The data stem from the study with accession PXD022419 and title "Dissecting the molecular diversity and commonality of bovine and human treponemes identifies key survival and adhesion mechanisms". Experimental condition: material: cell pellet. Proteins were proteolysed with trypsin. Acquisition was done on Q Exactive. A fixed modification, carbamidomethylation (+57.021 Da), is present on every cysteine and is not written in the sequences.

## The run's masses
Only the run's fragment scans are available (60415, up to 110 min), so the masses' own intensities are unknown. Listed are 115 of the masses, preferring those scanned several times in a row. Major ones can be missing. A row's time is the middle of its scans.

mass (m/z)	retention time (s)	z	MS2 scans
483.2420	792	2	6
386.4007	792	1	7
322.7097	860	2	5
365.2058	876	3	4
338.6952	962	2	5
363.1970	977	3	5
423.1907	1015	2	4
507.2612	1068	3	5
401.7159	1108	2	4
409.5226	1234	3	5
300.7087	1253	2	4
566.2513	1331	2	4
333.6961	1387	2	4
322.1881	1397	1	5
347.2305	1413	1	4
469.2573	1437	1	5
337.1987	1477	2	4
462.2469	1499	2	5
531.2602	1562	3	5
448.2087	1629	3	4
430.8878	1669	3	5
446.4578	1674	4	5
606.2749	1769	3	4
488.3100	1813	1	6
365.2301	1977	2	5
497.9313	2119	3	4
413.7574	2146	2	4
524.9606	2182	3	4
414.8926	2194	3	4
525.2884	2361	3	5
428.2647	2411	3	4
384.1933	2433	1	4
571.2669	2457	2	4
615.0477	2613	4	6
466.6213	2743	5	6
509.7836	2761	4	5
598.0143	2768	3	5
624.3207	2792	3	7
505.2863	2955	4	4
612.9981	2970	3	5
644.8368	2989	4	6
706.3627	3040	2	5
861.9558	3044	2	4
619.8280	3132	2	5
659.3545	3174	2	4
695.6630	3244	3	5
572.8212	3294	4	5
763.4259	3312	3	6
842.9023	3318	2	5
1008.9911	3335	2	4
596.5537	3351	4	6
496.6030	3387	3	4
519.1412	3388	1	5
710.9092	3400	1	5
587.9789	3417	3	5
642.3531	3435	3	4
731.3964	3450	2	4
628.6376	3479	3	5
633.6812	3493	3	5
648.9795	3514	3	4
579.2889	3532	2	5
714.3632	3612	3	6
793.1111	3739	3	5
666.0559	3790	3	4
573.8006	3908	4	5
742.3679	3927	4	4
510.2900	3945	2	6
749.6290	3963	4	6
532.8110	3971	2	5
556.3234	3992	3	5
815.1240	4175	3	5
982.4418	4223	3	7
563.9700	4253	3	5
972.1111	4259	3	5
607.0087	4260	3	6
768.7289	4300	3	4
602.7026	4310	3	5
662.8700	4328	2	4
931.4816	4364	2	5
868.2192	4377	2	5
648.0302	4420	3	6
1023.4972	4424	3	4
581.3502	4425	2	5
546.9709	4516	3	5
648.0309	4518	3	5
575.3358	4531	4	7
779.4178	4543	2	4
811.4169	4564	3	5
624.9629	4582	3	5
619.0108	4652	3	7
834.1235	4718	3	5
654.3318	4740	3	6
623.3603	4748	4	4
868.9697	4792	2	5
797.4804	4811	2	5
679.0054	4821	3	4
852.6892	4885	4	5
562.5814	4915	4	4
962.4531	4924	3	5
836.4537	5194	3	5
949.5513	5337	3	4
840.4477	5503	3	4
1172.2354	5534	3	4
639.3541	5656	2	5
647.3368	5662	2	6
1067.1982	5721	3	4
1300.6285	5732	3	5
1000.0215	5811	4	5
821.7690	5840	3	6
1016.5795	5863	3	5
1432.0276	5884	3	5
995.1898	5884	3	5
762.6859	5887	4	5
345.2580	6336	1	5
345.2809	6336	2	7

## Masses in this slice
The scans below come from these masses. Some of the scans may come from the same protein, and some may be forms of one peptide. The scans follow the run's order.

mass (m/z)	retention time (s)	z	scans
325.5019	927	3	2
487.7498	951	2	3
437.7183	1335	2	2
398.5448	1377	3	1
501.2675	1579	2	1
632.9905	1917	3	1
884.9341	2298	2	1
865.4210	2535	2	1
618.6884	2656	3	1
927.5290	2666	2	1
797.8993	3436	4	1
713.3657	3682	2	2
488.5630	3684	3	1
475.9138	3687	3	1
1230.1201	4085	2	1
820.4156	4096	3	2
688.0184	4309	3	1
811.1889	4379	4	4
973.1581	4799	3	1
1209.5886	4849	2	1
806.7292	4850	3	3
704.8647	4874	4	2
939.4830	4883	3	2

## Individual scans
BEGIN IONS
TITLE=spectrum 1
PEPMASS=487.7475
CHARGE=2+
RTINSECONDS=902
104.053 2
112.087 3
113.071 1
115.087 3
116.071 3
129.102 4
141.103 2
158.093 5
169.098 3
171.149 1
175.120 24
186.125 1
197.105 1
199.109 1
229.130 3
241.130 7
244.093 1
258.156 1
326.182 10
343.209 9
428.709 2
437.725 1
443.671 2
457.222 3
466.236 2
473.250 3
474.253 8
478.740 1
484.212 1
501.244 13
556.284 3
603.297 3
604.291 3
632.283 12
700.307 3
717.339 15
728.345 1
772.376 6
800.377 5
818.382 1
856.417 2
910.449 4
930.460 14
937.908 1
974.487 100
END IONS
Top candidate: TRNEMPAR, high
Fragment annotation: Imm-M 104.053, Imm-R-NH3 112.087, internal-PA-CO 141.103, y1-NH3 158.093, internal-PA 169.098, y1 175.120, y2-NH3 229.130, b2-NH3 241.130, internal-NE 244.093, b2 258.156, y3-NH3 326.182, y3 343.209, y7-NH3++ 428.709, y4-NH3 457.222, a4 473.250, y4 474.253, parent-H2O++ 478.740, b4-NH3 484.212, b4 501.244, y5 603.297, a5 604.291, b5 632.283, y6-NH3 700.307, y6 717.339, a7 772.376, b7 800.377, y7-NH3 856.417, parent 974.487

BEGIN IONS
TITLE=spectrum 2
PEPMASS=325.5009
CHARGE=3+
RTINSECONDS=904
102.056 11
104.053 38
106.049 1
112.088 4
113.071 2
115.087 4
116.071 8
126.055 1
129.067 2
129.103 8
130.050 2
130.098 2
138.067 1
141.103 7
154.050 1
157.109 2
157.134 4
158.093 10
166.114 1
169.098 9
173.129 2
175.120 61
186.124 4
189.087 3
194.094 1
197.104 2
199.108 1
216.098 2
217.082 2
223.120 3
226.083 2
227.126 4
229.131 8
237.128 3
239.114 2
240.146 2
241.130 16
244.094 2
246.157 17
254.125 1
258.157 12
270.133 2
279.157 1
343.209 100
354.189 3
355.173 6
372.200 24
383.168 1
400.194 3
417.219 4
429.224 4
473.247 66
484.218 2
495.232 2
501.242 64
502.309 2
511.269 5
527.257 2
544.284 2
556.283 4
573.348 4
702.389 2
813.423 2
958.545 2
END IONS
The same neutral mass as scan 1, at another charge and at about the same time. Shared peaks include that scan's b2, b4, y1 and y3.
Top candidate: TRNEMPAR, high
Fragment annotation: Imm-E 102.056, Imm-M 104.053, Imm-R-NH3 112.088, internal-PA-CO 141.103, y1-H2O 157.109, y1-NH3 158.093, internal-PA 169.098, y1 175.120, internal-NE-CO 216.098, internal-NE-H2O 226.083, y2-NH3 229.131, b2-H2O 240.146, b2-NH3 241.130, internal-NE 244.094, y2 246.157, b2 258.157, y3 343.209, b3-H2O 354.189, b3-NH3 355.173, b3 372.200, internal-RNE 400.194, a4 473.247, b4-NH3 484.218, b4 501.242

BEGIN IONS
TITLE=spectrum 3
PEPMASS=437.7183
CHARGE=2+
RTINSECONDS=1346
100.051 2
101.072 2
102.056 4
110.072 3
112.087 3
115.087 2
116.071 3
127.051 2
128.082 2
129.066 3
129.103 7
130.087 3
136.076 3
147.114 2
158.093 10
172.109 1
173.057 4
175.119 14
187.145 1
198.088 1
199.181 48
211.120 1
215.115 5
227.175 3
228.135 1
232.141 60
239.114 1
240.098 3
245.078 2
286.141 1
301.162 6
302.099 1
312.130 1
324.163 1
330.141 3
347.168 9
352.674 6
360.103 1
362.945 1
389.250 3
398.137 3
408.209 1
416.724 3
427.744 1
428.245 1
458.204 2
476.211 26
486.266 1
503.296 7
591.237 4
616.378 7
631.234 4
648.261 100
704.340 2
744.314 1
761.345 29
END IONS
Top candidate: IIGDEDGR, high
Fragment annotation: Imm-E 102.056, Imm-R-NH3 112.087, y1-NH3 158.093, internal-GD 173.057, y1 175.119, a2 199.181, y2-NH3 215.115, b2 227.175, y2 232.141, internal-DE 245.078, internal-IGD 286.141, internal-GDE 302.099, y3-NH3 330.141, y3 347.168, internal-DED 360.103, y4-H2O 458.204, y4 476.211, y5 591.237, y6-NH3 631.234, y6 648.261, y7-NH3 744.314, y7 761.345

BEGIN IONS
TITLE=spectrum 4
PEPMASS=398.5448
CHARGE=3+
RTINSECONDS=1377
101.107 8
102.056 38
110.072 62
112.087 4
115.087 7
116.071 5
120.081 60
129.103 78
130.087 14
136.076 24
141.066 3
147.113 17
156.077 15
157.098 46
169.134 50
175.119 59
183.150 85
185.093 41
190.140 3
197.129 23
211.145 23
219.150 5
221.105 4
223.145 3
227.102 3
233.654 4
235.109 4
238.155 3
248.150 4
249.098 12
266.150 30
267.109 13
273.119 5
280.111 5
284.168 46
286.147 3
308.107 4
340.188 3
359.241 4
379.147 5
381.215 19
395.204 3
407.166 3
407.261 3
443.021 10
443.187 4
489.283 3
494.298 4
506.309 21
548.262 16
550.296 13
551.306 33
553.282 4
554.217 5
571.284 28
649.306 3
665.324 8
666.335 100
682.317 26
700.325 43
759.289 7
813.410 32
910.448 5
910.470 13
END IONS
Top candidate: SPVPIEGTEHK, high
Fragment annotation: Imm-K 101.107, Imm-E 102.056, Imm-H 110.072, y1-H2O 129.103, y1-NH3 130.087, y1 147.113, a2 157.098, b2 185.093, b3-H2O 266.150, y2 284.168, y5++ 286.147, internal-PIE 340.188, b4 381.215, y3-H2O 395.204, b5 494.298, y5-H2O 553.282, y5 571.284, y6-H2O 682.317, y6 700.325, y7 813.410, b9 910.448, y8 910.470

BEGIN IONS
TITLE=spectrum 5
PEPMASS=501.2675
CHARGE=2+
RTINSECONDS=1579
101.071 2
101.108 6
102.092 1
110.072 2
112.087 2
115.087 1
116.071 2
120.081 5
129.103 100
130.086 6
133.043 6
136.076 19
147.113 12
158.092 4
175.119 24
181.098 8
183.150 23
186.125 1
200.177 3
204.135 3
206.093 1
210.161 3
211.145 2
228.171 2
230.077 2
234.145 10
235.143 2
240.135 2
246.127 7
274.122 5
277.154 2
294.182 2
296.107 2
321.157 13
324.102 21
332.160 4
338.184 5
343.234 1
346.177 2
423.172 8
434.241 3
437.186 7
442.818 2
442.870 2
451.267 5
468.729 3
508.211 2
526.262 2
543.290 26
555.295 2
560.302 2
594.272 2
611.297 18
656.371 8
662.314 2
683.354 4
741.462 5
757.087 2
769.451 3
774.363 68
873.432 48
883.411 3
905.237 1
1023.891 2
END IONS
Top candidate: KVYCIYR, high
Fragment annotation: a1 101.108, Imm-R-NH3 112.087, Imm-C(cam) 133.043, Imm-Y 136.076, y1-NH3 158.092, y1 175.119, a2 200.177, b2-H2O 210.161, b2-NH3 211.145, b2 228.171, internal-CI-CO 246.127, internal-CI 274.122, internal-IY 277.154, internal-YC-CO 296.107, y2-NH3 321.157, internal-YC 324.102, y2 338.184, internal-VYC 423.172, y3-NH3 434.241, internal-YCI 437.186, y3 451.267, y4-NH3 594.272, y4 611.297, y5 774.363, y6 873.432

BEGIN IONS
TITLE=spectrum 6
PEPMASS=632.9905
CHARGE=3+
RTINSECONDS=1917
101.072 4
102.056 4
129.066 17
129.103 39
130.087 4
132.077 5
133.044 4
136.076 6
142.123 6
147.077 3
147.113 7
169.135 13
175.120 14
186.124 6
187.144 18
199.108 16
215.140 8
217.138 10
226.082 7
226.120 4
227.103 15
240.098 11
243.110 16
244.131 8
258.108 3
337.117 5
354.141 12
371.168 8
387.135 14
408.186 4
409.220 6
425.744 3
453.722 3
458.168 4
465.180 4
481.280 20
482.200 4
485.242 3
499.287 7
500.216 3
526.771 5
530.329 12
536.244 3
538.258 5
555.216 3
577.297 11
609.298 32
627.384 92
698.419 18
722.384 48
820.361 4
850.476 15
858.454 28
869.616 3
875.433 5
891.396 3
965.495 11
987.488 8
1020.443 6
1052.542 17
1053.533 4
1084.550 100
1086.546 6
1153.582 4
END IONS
Top candidate: EQNQVTIPECAPPTGKK, high
Fragment annotation: Imm-Q 101.072, a1 102.056, y1-H2O 129.103, y1-NH3 130.087, Imm-C(cam) 133.044, y1 147.113, b2-H2O 240.098, b2 258.108, b3-H2O 354.141, internal-QNQ 371.168, internal-PEC 387.135, internal-PECA 458.168, internal-PPTGK 481.280, b4-H2O 482.200, y9-H2O++ 485.242, b4 500.216, y5 530.329, y6 627.384, y7 698.419, y8 858.454, y9 987.488, y10 1084.550
Likely co-fragmented peptide: LTSDKLAEYAR/2 at m/z 633.84, with y1 175.120, b2 215.140, y3 409.220, y5 609.298, y6 722.384, y7 850.476, y9 1052.542, y10 1153.582

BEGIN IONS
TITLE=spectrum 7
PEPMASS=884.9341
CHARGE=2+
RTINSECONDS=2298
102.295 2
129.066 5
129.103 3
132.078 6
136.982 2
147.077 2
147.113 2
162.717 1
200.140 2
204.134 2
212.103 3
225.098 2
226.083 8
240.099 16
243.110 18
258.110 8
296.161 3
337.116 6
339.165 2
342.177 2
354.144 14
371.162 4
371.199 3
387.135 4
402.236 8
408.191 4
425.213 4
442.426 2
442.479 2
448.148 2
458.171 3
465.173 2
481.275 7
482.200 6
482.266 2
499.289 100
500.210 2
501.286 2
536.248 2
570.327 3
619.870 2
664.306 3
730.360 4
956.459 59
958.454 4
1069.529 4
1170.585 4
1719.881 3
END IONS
Compared with scan 6, the neutral mass is about 128.10 Da lighter. The peaks in common include that scan's b2, b4 and y1. Shifted by that mass: that scan's y5 to 402.236 (y4 here), y6 to 499.289 (y5 here), y7 to 570.327 (y6 here), y8 to 730.360 (y7 here), y10 to 956.459 (y9 here).
Top candidate: EQNQVTIPECAPPTGK, high
Fragment annotation: y1-H2O 129.103, y1 147.113, y2 204.134, b2-H2O 240.099, internal-QN 243.110, b2 258.110, internal-PPT 296.161, internal-NQV 342.177, b3-H2O 354.144, internal-PEC 387.135, y4 402.236, internal-PECA 458.171, y5-H2O 481.275, b4-H2O 482.200, y5-NH3 482.266, y5 499.289, b4 500.210, y6 570.327, y7 730.360, y9 956.459, y10 1069.529, y11 1170.585

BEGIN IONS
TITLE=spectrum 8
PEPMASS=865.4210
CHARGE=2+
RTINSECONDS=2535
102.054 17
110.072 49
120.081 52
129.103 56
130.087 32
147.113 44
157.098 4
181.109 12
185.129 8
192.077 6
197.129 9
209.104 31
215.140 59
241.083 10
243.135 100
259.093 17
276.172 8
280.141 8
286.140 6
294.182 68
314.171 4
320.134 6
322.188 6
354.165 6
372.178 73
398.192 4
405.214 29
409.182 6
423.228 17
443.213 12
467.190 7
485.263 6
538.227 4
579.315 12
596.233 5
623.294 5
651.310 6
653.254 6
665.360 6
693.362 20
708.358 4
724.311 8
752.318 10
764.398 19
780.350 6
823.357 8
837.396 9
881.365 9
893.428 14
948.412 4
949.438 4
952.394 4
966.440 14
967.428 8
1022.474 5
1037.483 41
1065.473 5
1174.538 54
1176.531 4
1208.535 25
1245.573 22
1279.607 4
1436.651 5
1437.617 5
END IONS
Top candidate: LEEIAHAEEEGVEFK, high
Fragment annotation: Imm-E 102.054, Imm-H 110.072, Imm-F 120.081, y1-H2O 129.103, y1-NH3 130.087, y1 147.113, internal-GV 157.098, internal-AH-CO 181.109, internal-IA 185.129, internal-AH 209.104, a2 215.140, internal-EE-H2O 241.083, b2 243.135, internal-EE 259.093, y2-H2O 276.172, internal-AHA 280.141, internal-EGV 286.140, y2 294.182, internal-EIA 314.171, internal-IAH 322.188, b3-H2O 354.165, b3 372.178, y3-H2O 405.214, internal-AHAE 409.182, y3 423.228, internal-EEIA 443.213, internal-HAEE 467.190, b4 485.263, y5 579.315, y11++ 623.294, a6 665.360, b6 693.362, y6 708.358, b7 764.398, y7 837.396, b8 893.428, y8 966.440, b9 1022.474, y9 1037.483, y10 1174.538, b11 1208.535, y11 1245.573, b13 1436.651

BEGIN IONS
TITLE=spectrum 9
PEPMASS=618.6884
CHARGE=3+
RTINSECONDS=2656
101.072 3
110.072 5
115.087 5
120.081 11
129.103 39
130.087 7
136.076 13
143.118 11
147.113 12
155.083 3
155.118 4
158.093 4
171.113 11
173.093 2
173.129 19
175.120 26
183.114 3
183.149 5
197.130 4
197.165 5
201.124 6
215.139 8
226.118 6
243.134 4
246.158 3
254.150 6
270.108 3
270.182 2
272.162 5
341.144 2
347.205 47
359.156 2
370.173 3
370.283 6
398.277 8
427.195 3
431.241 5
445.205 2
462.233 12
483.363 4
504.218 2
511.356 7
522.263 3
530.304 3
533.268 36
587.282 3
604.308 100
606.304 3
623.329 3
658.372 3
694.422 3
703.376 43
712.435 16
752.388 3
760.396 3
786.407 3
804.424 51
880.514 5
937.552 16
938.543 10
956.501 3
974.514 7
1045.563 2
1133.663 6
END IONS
Top candidate: KVAVIGSGPAGLTVAADTAR, high
Fragment annotation: internal-VA-CO 143.118, internal-GP 155.083, y1-NH3 158.093, internal-VA 171.113, internal-TA 173.093, internal-TV-CO 173.129, y1 175.120, internal-TV-H2O 183.114, internal-LT-H2O 197.130, internal-TV 201.124, internal-LT 215.139, internal-GPA 226.118, y2 246.158, internal-GLT-H2O 254.150, internal-VAV 270.182, internal-GLT 272.162, y3 347.205, internal-AADT 359.156, a4 370.283, b4 398.277, y4-NH3 445.205, y4 462.233, a5 483.363, b5 511.356, y5 533.268, y6-NH3 587.282, y6 604.308, b8-H2O 694.422, y7 703.376, b8 712.435, y8-H2O 786.407, y8 804.424, b10 880.514, b11 937.552, y10 974.514, y11 1045.563, b13-H2O 1133.663

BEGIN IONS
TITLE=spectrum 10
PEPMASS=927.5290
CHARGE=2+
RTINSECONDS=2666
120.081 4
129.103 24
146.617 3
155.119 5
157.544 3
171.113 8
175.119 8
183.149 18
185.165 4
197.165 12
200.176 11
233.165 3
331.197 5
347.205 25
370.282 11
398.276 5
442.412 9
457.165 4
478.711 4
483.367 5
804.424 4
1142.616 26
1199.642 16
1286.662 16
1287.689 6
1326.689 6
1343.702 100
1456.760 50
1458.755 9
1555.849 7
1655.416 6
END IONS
The same neutral mass as scan 9, in a different charge state and at about the same time. The peaks in common include that scan's b4, y1, y3 and y8.
Top candidate: KVAVIGSGPAGLTVAADTAR, fairly high
Fragment annotation: internal-VA 171.113, y1 175.119, a2 200.176, y3 347.205, a4 370.282, b4 398.276, y8 804.424, y12 1142.616, y13 1199.642, y14 1286.662, y15 1343.702, y16 1456.760, y17 1555.849

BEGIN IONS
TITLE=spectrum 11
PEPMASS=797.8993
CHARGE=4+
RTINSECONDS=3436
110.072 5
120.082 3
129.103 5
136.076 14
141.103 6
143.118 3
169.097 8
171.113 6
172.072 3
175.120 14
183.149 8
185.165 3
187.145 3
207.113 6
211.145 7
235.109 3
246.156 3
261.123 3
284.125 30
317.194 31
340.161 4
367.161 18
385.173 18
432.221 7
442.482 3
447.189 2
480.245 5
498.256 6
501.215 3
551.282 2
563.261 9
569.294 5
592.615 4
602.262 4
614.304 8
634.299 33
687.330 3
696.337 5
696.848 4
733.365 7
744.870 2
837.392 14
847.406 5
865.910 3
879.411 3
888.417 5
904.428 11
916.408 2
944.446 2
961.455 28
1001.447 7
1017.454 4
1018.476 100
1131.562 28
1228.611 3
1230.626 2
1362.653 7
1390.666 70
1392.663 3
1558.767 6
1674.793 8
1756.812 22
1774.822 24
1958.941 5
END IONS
Top candidate: AYEHTKADTPLYPADTIAVIGGGNVAMDAAR, high
Fragment annotation: Imm-H 110.072, Imm-Y 136.076, internal-PA-CO 141.103, internal-AV-CO 143.118, internal-PA 169.097, internal-AV 171.113, internal-GN 172.072, y1 175.120, internal-PL-CO 183.149, a2 207.113, internal-PL 211.145, b2 235.109, y2 246.156, internal-YP 261.123, internal-PAD 284.125, y3 317.194, internal-ADTP 385.173, y4 432.221, internal-YPAD 447.189, internal-PADTI 498.256, b4 501.215, y5 563.261, internal-PADTIA 569.294, b5 602.262, b11++ 614.304, y6 634.299, b12-NH3++ 687.330, y7 733.365, b15++ 837.392, y8 847.406, b16-NH3++ 879.411, a8 888.417, y9 904.428, b8 916.408, b17++ 944.446, y10 961.455, y11-NH3 1001.447, b9 1017.454, y11 1018.476, y12 1131.562, b24++ 1228.611, y13 1230.626, b12 1390.666, b14 1558.767, b16-H2O 1756.812, b16 1774.822, b18 1958.941

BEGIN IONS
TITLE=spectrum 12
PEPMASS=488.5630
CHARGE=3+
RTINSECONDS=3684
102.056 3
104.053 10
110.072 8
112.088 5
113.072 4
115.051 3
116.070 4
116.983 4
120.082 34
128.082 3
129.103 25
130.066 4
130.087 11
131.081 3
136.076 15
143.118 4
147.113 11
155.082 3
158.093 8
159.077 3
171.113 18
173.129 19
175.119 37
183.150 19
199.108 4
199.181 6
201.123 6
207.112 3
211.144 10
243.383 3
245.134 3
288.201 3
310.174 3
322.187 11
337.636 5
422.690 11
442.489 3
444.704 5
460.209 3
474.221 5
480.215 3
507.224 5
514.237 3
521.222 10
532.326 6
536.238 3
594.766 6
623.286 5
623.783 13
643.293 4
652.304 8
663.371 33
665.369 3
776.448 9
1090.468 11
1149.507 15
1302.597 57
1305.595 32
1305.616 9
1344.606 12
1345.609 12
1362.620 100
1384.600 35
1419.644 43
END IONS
Top candidate: TGGVMVYGIPEFR and a calcium ion in place of two protons (+37.947 Da), position not fixed by the fragments, fairly high
Fragment annotation: Imm-M 104.053, Imm-R-NH3 112.088, Imm-F 120.082, a2 131.081, Imm-Y 136.076, y1-NH3 158.093, b2 159.077, y1 175.119, y2 322.187, y9 1149.507, y11 1305.595, y12-H2O 1344.606, y12-H2O isotope 1345.609, y12 1362.620

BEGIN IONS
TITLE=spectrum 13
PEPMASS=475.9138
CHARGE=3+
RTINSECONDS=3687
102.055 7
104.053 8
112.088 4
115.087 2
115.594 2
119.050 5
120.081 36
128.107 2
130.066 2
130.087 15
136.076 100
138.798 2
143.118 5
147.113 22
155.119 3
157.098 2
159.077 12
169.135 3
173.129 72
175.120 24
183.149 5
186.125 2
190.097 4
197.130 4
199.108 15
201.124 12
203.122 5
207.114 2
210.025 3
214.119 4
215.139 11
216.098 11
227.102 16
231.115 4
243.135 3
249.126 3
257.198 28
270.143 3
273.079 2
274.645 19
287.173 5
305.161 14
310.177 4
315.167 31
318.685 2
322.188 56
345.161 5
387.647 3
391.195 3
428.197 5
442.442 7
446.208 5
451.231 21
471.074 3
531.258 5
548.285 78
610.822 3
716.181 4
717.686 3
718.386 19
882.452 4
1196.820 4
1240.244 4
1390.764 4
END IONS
Compared with scan 12, the neutral mass is about 37.95 Da lighter. Recurring here: scan 12's b2, y1 and y2.
Top candidate: TGGVMVYGIPEFR, high
Fragment annotation: Imm-E 102.055, Imm-M 104.053, Imm-R-NH3 112.088, Imm-F 120.081, Imm-Y 136.076, internal-GV 157.098, b2 159.077, y1 175.120, internal-PE-CO 199.108, internal-VM-CO 203.122, internal-GGV 214.119, b3 216.098, internal-PE 227.102, internal-VM 231.115, y4++ 274.645, a4 287.173, y2-NH3 305.161, b4 315.167, y2 322.188, internal-GGVM 345.161, b5-H2O 428.197, b5 446.208, y3 451.231, y4-NH3 531.258, y4 548.285, y6 718.386

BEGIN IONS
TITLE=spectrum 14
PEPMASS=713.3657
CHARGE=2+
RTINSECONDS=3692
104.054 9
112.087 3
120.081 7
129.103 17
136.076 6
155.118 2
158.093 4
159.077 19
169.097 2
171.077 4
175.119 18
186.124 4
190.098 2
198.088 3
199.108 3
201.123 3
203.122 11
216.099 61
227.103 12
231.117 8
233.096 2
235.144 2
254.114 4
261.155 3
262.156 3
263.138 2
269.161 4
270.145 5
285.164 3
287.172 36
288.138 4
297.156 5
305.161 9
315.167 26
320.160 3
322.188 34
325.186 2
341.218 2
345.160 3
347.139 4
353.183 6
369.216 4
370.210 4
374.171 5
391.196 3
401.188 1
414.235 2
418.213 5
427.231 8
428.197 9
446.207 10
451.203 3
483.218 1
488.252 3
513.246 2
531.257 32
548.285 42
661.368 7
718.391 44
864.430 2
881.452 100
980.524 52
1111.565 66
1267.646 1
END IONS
Same neutral mass as scan 13, at another charge and at about the same time. Recurring here: that scan's b2, b3, b4, b5, y1, y2, y4 and y6.
Top candidate: TGGVMVYGIPEFR, high
Fragment annotation: Imm-M 104.054, Imm-R-NH3 112.087, Imm-F 120.081, Imm-Y 136.076, y1-NH3 158.093, b2 159.077, y1 175.119, b3-H2O 198.088, internal-PE-CO 199.108, internal-VM-CO 203.122, b3 216.099, internal-PE 227.103, internal-VM 231.117, internal-VY-CO 235.144, internal-VY 263.138, a4 287.172, internal-GVM 288.138, b4-H2O 297.156, y2-NH3 305.161, b4 315.167, internal-VYG 320.160, y2 322.188, internal-GGVM 345.160, internal-PEF 374.171, a5 418.213, b5-H2O 428.197, b5 446.207, internal-MVYG 451.203, y4-NH3 531.257, y4 548.285, y5 661.368, y6 718.391, y7-NH3 864.430, y7 881.452, y8 980.524, y9 1111.565, y11 1267.646

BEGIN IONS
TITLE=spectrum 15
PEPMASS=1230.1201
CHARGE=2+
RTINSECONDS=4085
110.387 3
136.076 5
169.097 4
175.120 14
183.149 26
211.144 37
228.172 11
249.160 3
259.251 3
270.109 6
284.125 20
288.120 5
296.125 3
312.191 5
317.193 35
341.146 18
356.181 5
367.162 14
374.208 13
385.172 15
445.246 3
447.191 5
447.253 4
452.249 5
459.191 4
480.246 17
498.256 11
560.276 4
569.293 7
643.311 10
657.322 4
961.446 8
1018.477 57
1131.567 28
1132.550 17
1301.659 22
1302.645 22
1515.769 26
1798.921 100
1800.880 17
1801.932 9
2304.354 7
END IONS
Compared with scan 11, the neutral mass is about 729.34 Da lighter. The peaks in common include that scan's y1, y3, y10, y11 and y12. Shifted by that mass: scan 11's b9 to 288.120 (b3 here).
Top candidate: ADTPLYPADTIAVIGGGNVAMDAAR, fairly high
Fragment annotation: Imm-Y 136.076, internal-PA 169.097, y1 175.120, internal-PL-CO 183.149, internal-PL 211.144, b3-H2O 270.109, internal-PAD 284.125, b3 288.120, internal-TPL 312.191, y3 317.193, b4-H2O 367.162, internal-PLY 374.208, b4 385.172, internal-LYPA 445.246, internal-YPAD 447.191, b5-H2O 480.246, b5 498.256, internal-PADTIA 569.293, b6-H2O 643.311, internal-PLYPAD 657.322, y10 961.446, y11 1018.477, y12 1131.567, y14 1301.659, y16 1515.769, y19 1798.921

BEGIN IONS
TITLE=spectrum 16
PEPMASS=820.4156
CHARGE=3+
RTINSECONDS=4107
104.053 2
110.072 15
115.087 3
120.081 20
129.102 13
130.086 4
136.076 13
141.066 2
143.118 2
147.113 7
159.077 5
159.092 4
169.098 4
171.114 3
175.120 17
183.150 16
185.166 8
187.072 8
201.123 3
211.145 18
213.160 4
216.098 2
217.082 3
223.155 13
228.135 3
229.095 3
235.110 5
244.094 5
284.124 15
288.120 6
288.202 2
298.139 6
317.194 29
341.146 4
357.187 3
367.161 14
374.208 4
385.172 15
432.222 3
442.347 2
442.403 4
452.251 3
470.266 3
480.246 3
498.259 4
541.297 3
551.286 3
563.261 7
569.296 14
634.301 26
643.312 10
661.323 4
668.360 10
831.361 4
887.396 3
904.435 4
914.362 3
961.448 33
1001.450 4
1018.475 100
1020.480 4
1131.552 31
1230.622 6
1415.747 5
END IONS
The same neutral mass as scan 15, at another charge and at about the same time. Recurring here: that scan's b3, b4, b5, y1, y3, y10, y11 and y12.
Top candidate: ADTPLYPADTIAVIGGGNVAMDAAR, high
Fragment annotation: Imm-M 104.053, Imm-Y 136.076, internal-AV-CO 143.118, a2 159.077, internal-PA 169.098, internal-AV 171.114, y1 175.120, internal-PL-CO 183.150, internal-VI-CO 185.166, b2 187.072, internal-PL 211.145, internal-VI 213.160, internal-DT 217.082, internal-IGG 228.135, internal-GGN 229.095, internal-PAD 284.124, b3 288.120, y3 317.194, b4-H2O 367.161, internal-PLY 374.208, b4 385.172, y4 432.222, a5 470.266, b5-H2O 480.246, b5 498.259, y5 563.261, internal-PADTIA 569.296, y6 634.301, b6-H2O 643.312, b6 661.323, y9-NH3 887.396, y9 904.435, y10 961.448, y11-NH3 1001.450, y11 1018.475, y12 1131.552, y13 1230.622

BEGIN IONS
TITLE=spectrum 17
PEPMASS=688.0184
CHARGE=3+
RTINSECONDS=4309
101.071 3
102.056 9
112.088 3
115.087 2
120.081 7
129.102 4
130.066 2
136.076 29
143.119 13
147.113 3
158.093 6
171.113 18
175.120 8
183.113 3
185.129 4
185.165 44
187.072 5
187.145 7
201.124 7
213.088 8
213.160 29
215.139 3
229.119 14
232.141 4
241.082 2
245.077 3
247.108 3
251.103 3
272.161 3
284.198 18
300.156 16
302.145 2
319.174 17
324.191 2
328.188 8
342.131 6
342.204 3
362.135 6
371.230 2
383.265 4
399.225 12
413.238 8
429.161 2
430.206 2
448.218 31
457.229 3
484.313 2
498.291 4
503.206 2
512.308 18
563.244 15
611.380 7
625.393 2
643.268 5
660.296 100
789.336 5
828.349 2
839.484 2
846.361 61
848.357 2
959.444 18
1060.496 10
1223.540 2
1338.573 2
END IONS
Top candidate: VIAVEVLDYTLGEPDESGR, high
Fragment annotation: Imm-E 102.056, Imm-R-NH3 112.088, Imm-Y 136.076, internal-AV-CO 143.119, y1-NH3 158.093, internal-AV 171.113, y1 175.120, internal-IA 185.129, a2 185.165, internal-GE 187.072, internal-TL-CO 187.145, internal-VE-CO 201.124, internal-PD 213.088, b2 213.160, internal-TL 215.139, internal-VE 229.119, y2 232.141, internal-DE 245.077, internal-TLG 272.161, b3 284.198, internal-AVE 300.156, y3-NH3 302.145, y3 319.174, internal-EVL-H2O 324.191, internal-VEV 328.188, internal-EPD 342.131, internal-EVL 342.204, b4 383.265, internal-AVEV 399.225, internal-IAVE 413.238, internal-PDES 429.161, y4-H2O 430.206, y4 448.218, internal-EVLD 457.229, a5 484.313, b5 512.308, y5 563.244, b6 611.380, y6-NH3 643.268, y6 660.296, y7 789.336, y8-H2O 828.349, b8 839.484, y8 846.361, y9 959.444, y10 1060.496, y12 1338.573

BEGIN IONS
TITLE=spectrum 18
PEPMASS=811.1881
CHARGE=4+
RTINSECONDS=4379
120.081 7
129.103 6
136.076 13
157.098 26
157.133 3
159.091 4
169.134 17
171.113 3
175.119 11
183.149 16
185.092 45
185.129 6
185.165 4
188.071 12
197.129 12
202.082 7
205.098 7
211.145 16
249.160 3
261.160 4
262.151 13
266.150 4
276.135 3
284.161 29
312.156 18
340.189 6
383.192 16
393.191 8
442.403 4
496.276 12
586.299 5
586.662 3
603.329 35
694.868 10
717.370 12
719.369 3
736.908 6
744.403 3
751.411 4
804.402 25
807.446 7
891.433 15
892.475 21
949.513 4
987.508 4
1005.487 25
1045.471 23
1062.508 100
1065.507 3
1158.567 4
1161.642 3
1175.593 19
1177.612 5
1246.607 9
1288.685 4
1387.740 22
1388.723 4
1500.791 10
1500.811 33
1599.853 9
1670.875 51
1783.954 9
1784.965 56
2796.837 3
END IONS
Top candidate: SPVPIEGTEHKIPVDAIIVALGNSSNPLMSR, high
Fragment annotation: a2 157.098, internal-AI-CO 157.133, internal-PV-CO 169.134, internal-VA 171.113, y1 175.119, internal-PI-CO 183.149, b2 185.092, internal-AI 185.129, internal-PV 197.129, internal-NS 202.082, internal-PI 211.145, y2 262.151, b3-H2O 266.150, b3 284.161, internal-PVD 312.156, internal-PIE 340.189, internal-PVDA 383.192, y3 393.191, internal-PVDAI 496.276, y5-NH3 586.299, y5 603.329, y6 717.370, y7 804.402, y8 891.433, b17++ 892.475, y9 1005.487, y10-NH3 1045.471, y10 1062.508, b11-NH3 1158.567, b11 1175.593, y12 1246.607, b12 1288.685, b15 1599.853, b16 1670.875, b17 1783.954

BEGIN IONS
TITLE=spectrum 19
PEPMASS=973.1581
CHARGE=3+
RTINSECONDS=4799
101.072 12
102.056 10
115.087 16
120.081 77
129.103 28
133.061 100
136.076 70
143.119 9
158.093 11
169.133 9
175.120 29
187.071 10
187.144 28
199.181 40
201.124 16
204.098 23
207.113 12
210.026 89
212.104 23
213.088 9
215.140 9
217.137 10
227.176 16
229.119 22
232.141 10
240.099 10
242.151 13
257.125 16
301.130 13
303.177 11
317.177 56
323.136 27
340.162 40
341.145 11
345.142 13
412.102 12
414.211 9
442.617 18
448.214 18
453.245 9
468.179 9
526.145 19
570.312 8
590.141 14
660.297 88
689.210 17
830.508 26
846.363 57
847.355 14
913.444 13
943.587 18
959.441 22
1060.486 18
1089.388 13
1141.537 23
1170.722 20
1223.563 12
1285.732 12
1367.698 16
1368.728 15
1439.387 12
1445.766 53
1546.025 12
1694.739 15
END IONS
Relative to scan 17, this peptide measures about 855.42 Da heavier. Shared peaks include that scan's y1, y2, y4, y6, y8, y9 and y10. Shifted by that mass: that scan's b5 to 1367.698 (b13 here).
Top candidate: IIGDEDGRVIAVEVLDYTLGEPDESGR, fairly high
Fragment annotation: Imm-E 102.056, Imm-Y 136.076, y1-NH3 158.093, y1 175.120, a2 199.181, b2 227.176, y2 232.141, y4 448.214, b11++ 570.312, y6 660.297, y8 846.363, y9 959.441, y10 1060.486, y11 1223.563, b13 1367.698

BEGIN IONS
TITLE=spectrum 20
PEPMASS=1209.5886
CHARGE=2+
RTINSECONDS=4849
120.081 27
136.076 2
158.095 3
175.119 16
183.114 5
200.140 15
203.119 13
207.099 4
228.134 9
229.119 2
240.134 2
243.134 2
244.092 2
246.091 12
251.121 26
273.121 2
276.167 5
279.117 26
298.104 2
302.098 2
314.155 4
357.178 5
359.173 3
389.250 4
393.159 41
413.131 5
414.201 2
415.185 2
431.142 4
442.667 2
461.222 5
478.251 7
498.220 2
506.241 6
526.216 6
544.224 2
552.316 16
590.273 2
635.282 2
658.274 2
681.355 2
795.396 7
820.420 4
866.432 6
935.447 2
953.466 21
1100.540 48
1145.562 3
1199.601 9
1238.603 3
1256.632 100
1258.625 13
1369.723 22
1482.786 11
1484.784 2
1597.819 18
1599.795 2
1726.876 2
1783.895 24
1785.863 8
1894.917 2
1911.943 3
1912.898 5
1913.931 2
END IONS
Top candidate: FMNIEGEDLIGVFSANEYLTR, high
Fragment annotation: Imm-F 120.081, Imm-Y 136.076, y1-NH3 158.095, y1 175.119, internal-NI-CO 200.140, internal-NI 228.134, internal-DL 229.119, internal-IE 243.134, internal-NE 244.092, internal-MN 246.091, a2 251.121, internal-SAN 273.121, y2 276.167, b2 279.117, internal-GED 302.098, internal-NIE 357.178, internal-MNI 359.173, y3 389.250, b3 393.159, internal-NIEG 414.201, internal-GEDL 415.185, internal-EGED 431.142, a4 478.251, b4 506.241, y4 552.316, b5 635.282, y5 681.355, y6 795.396, y7 866.432, y8-H2O 935.447, y8 953.466, y9 1100.540, y10 1199.601, y11-H2O 1238.603, y11 1256.632, y12 1369.723, y13 1482.786, y14 1597.819, y15 1726.876, y16 1783.895, y17-H2O 1894.917, y17 1912.898

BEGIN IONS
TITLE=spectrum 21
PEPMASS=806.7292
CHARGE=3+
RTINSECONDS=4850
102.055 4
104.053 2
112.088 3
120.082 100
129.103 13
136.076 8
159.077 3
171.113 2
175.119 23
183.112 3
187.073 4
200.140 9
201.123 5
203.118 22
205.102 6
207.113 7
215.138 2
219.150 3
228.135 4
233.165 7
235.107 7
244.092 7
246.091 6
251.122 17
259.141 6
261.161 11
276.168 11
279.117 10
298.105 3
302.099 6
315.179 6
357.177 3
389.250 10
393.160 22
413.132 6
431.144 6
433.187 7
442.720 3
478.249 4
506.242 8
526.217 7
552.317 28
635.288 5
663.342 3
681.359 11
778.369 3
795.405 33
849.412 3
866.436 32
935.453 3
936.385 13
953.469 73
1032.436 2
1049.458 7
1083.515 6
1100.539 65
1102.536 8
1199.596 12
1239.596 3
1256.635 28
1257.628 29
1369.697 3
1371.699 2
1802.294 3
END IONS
Same neutral mass as scan 20, at another charge and at about the same time. Recurring here: that scan's y5, y6, y7, y8, y9, y10, y11 and y12.
Top candidate: FMNIEGEDLIGVFSANEYLTR, high
Fragment annotation: Imm-E 102.055, Imm-M 104.053, Imm-R-NH3 112.088, Imm-F 120.082, Imm-Y 136.076, internal-SA 159.077, internal-IG 171.113, y1 175.119, internal-EG 187.073, internal-NI-CO 200.140, internal-FS-CO 207.113, internal-LT 215.138, internal-NI 228.135, internal-FS 235.107, internal-NE 244.092, internal-MN 246.091, a2 251.122, y2-NH3 259.141, y2 276.168, b2 279.117, internal-GED 302.099, internal-NIE 357.177, y3 389.250, b3 393.160, internal-EGED 431.144, a4 478.249, b4 506.242, y4 552.317, b5 635.288, y5-H2O 663.342, y5 681.359, y6-NH3 778.369, y6 795.405, y7-NH3 849.412, y7 866.436, y8-H2O 935.453, b8 936.385, y8 953.469, b9-NH3 1032.436, b9 1049.458, y9-NH3 1083.515, y9 1100.539, y10 1199.596, y11-NH3 1239.596, y11 1256.635, y11 isotope 1257.628, y12 1369.697

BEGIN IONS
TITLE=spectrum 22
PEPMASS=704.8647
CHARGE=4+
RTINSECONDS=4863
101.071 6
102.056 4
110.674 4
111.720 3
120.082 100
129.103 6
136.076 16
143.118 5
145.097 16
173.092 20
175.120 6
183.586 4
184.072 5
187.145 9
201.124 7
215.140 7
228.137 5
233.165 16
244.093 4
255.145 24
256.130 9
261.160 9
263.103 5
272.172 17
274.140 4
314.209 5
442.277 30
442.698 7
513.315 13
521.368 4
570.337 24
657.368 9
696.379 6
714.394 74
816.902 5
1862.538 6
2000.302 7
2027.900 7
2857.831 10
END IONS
Top candidate: TATIDQLFNDYKFDAVFIGSGAGLPR, fairly high
Fragment annotation: Imm-Q 101.071, Imm-F 120.082, Imm-Y 136.076, a2 145.097, b2 173.092, y1 175.120, internal-TI-CO 187.145, internal-TI 215.140, internal-LF-CO 233.165, internal-DQ 244.093, y2-NH3 255.145, b3-H2O 256.130, internal-LF 261.160, internal-FD 263.103, y2 272.172, b3 274.140, y4 442.277, y5 513.315, y6 570.337, y7 657.368, y8-H2O 696.379, y8 714.394

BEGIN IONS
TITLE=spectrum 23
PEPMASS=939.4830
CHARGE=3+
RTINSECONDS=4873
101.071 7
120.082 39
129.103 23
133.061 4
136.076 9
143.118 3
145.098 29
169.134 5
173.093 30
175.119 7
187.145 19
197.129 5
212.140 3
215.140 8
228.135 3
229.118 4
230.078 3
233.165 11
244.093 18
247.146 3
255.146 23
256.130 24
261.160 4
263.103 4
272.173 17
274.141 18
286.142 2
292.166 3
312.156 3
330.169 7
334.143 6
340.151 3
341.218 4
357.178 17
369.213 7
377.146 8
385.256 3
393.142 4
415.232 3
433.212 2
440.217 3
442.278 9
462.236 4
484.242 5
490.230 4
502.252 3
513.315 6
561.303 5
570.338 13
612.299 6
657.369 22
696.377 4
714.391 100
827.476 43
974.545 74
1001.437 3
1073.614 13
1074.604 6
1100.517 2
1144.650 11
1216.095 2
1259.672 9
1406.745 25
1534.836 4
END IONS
The same neutral mass as scan 22, at another charge and at about the same time. Recurring here: scan 22's b3, y1, y2, y4, y5, y6, y7 and y8.
Top candidate: TATIDQLFNDYKFDAVFIGSGAGLPR, high
Fragment annotation: Imm-Q 101.071, Imm-F 120.082, Imm-Y 136.076, a2 145.098, b2 173.093, y1 175.119, internal-TI-CO 187.145, internal-TI-H2O 197.129, internal-TI 215.140, internal-ID 229.118, internal-ND 230.078, internal-LF-CO 233.165, internal-DQ 244.093, internal-VF 247.146, y2-NH3 255.146, b3-H2O 256.130, internal-LF 261.160, internal-FD 263.103, y2 272.173, b3 274.141, internal-DAV 286.142, internal-YK 292.166, internal-TID-H2O 312.156, internal-TID 330.169, internal-FDA 334.143, internal-IDQ 357.178, b4-H2O 369.213, internal-FND 377.146, y3 385.256, internal-NDY 393.142, internal-FDAV 433.212, y4 442.278, internal-KFDA 462.236, b5-H2O 484.242, internal-LFND 490.230, b5 502.252, y5 513.315, y6 570.338, b6-H2O 612.299, y7 657.369, y8-H2O 696.377, y8 714.391, y9 827.476, y10 974.545, y11 1073.614, y12 1144.650, y13 1259.672, y14 1406.745, y15 1534.836

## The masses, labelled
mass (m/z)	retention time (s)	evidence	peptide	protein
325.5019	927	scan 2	TRNEMPAR	sudA
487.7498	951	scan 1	TRNEMPAR	sudA
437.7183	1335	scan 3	IIGDEDGR	sudA
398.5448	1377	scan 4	SPVPIEGTEHK	sudA
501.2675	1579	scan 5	KVYCIYR	sudA
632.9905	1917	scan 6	EQNQVTIPECAPPTGKK	sudA
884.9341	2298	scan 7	EQNQVTIPECAPPTGK	sudA
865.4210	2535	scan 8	LEEIAHAEEEGVEFK	sudA
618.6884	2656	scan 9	KVAVIGSGPAGLTVAADTAR	sudA
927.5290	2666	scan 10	KVAVIGSGPAGLTVAADTAR	sudA
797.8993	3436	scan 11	AYEHTKADTPLYPADTIAVIGGGNVAMDAAR	sudA
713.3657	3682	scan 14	TGGVMVYGIPEFR	sudA
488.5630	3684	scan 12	TGGVMVYGIPEFR with a calcium ion in place of two protons (+37.947 Da); the site is not settled	sudA
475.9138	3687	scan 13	TGGVMVYGIPEFR	sudA
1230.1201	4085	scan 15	ADTPLYPADTIAVIGGGNVAMDAAR	sudA
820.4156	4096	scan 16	ADTPLYPADTIAVIGGGNVAMDAAR	sudA
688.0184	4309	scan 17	VIAVEVLDYTLGEPDESGR	sudA
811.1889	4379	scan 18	SPVPIEGTEHKIPVDAIIVALGNSSNPLMSR	sudA
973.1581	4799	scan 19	IIGDEDGRVIAVEVLDYTLGEPDESGR	sudA
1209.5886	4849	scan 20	FMNIEGEDLIGVFSANEYLTR	sudA
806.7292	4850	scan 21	FMNIEGEDLIGVFSANEYLTR	sudA
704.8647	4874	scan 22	TATIDQLFNDYKFDAVFIGSGAGLPR	sudA
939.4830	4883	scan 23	TATIDQLFNDYKFDAVFIGSGAGLPR	sudA

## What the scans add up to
- Scans 1, 2, 3, 4, 5, 6, 7, 8, 9, 10, 11, 12, 13, 14, 15, 16, 17, 18, 19, 20, 21, 22 and 23: 16 peptides of NADPH-dependent glutamate synthase (sudA, A0A0B7GTF1, Treponema phagedenis). These scans cover residues 163-198, 212-224, 253-299, 305-335, 344-350, 352-374, 382-408 and 410-440 of its 500 residues.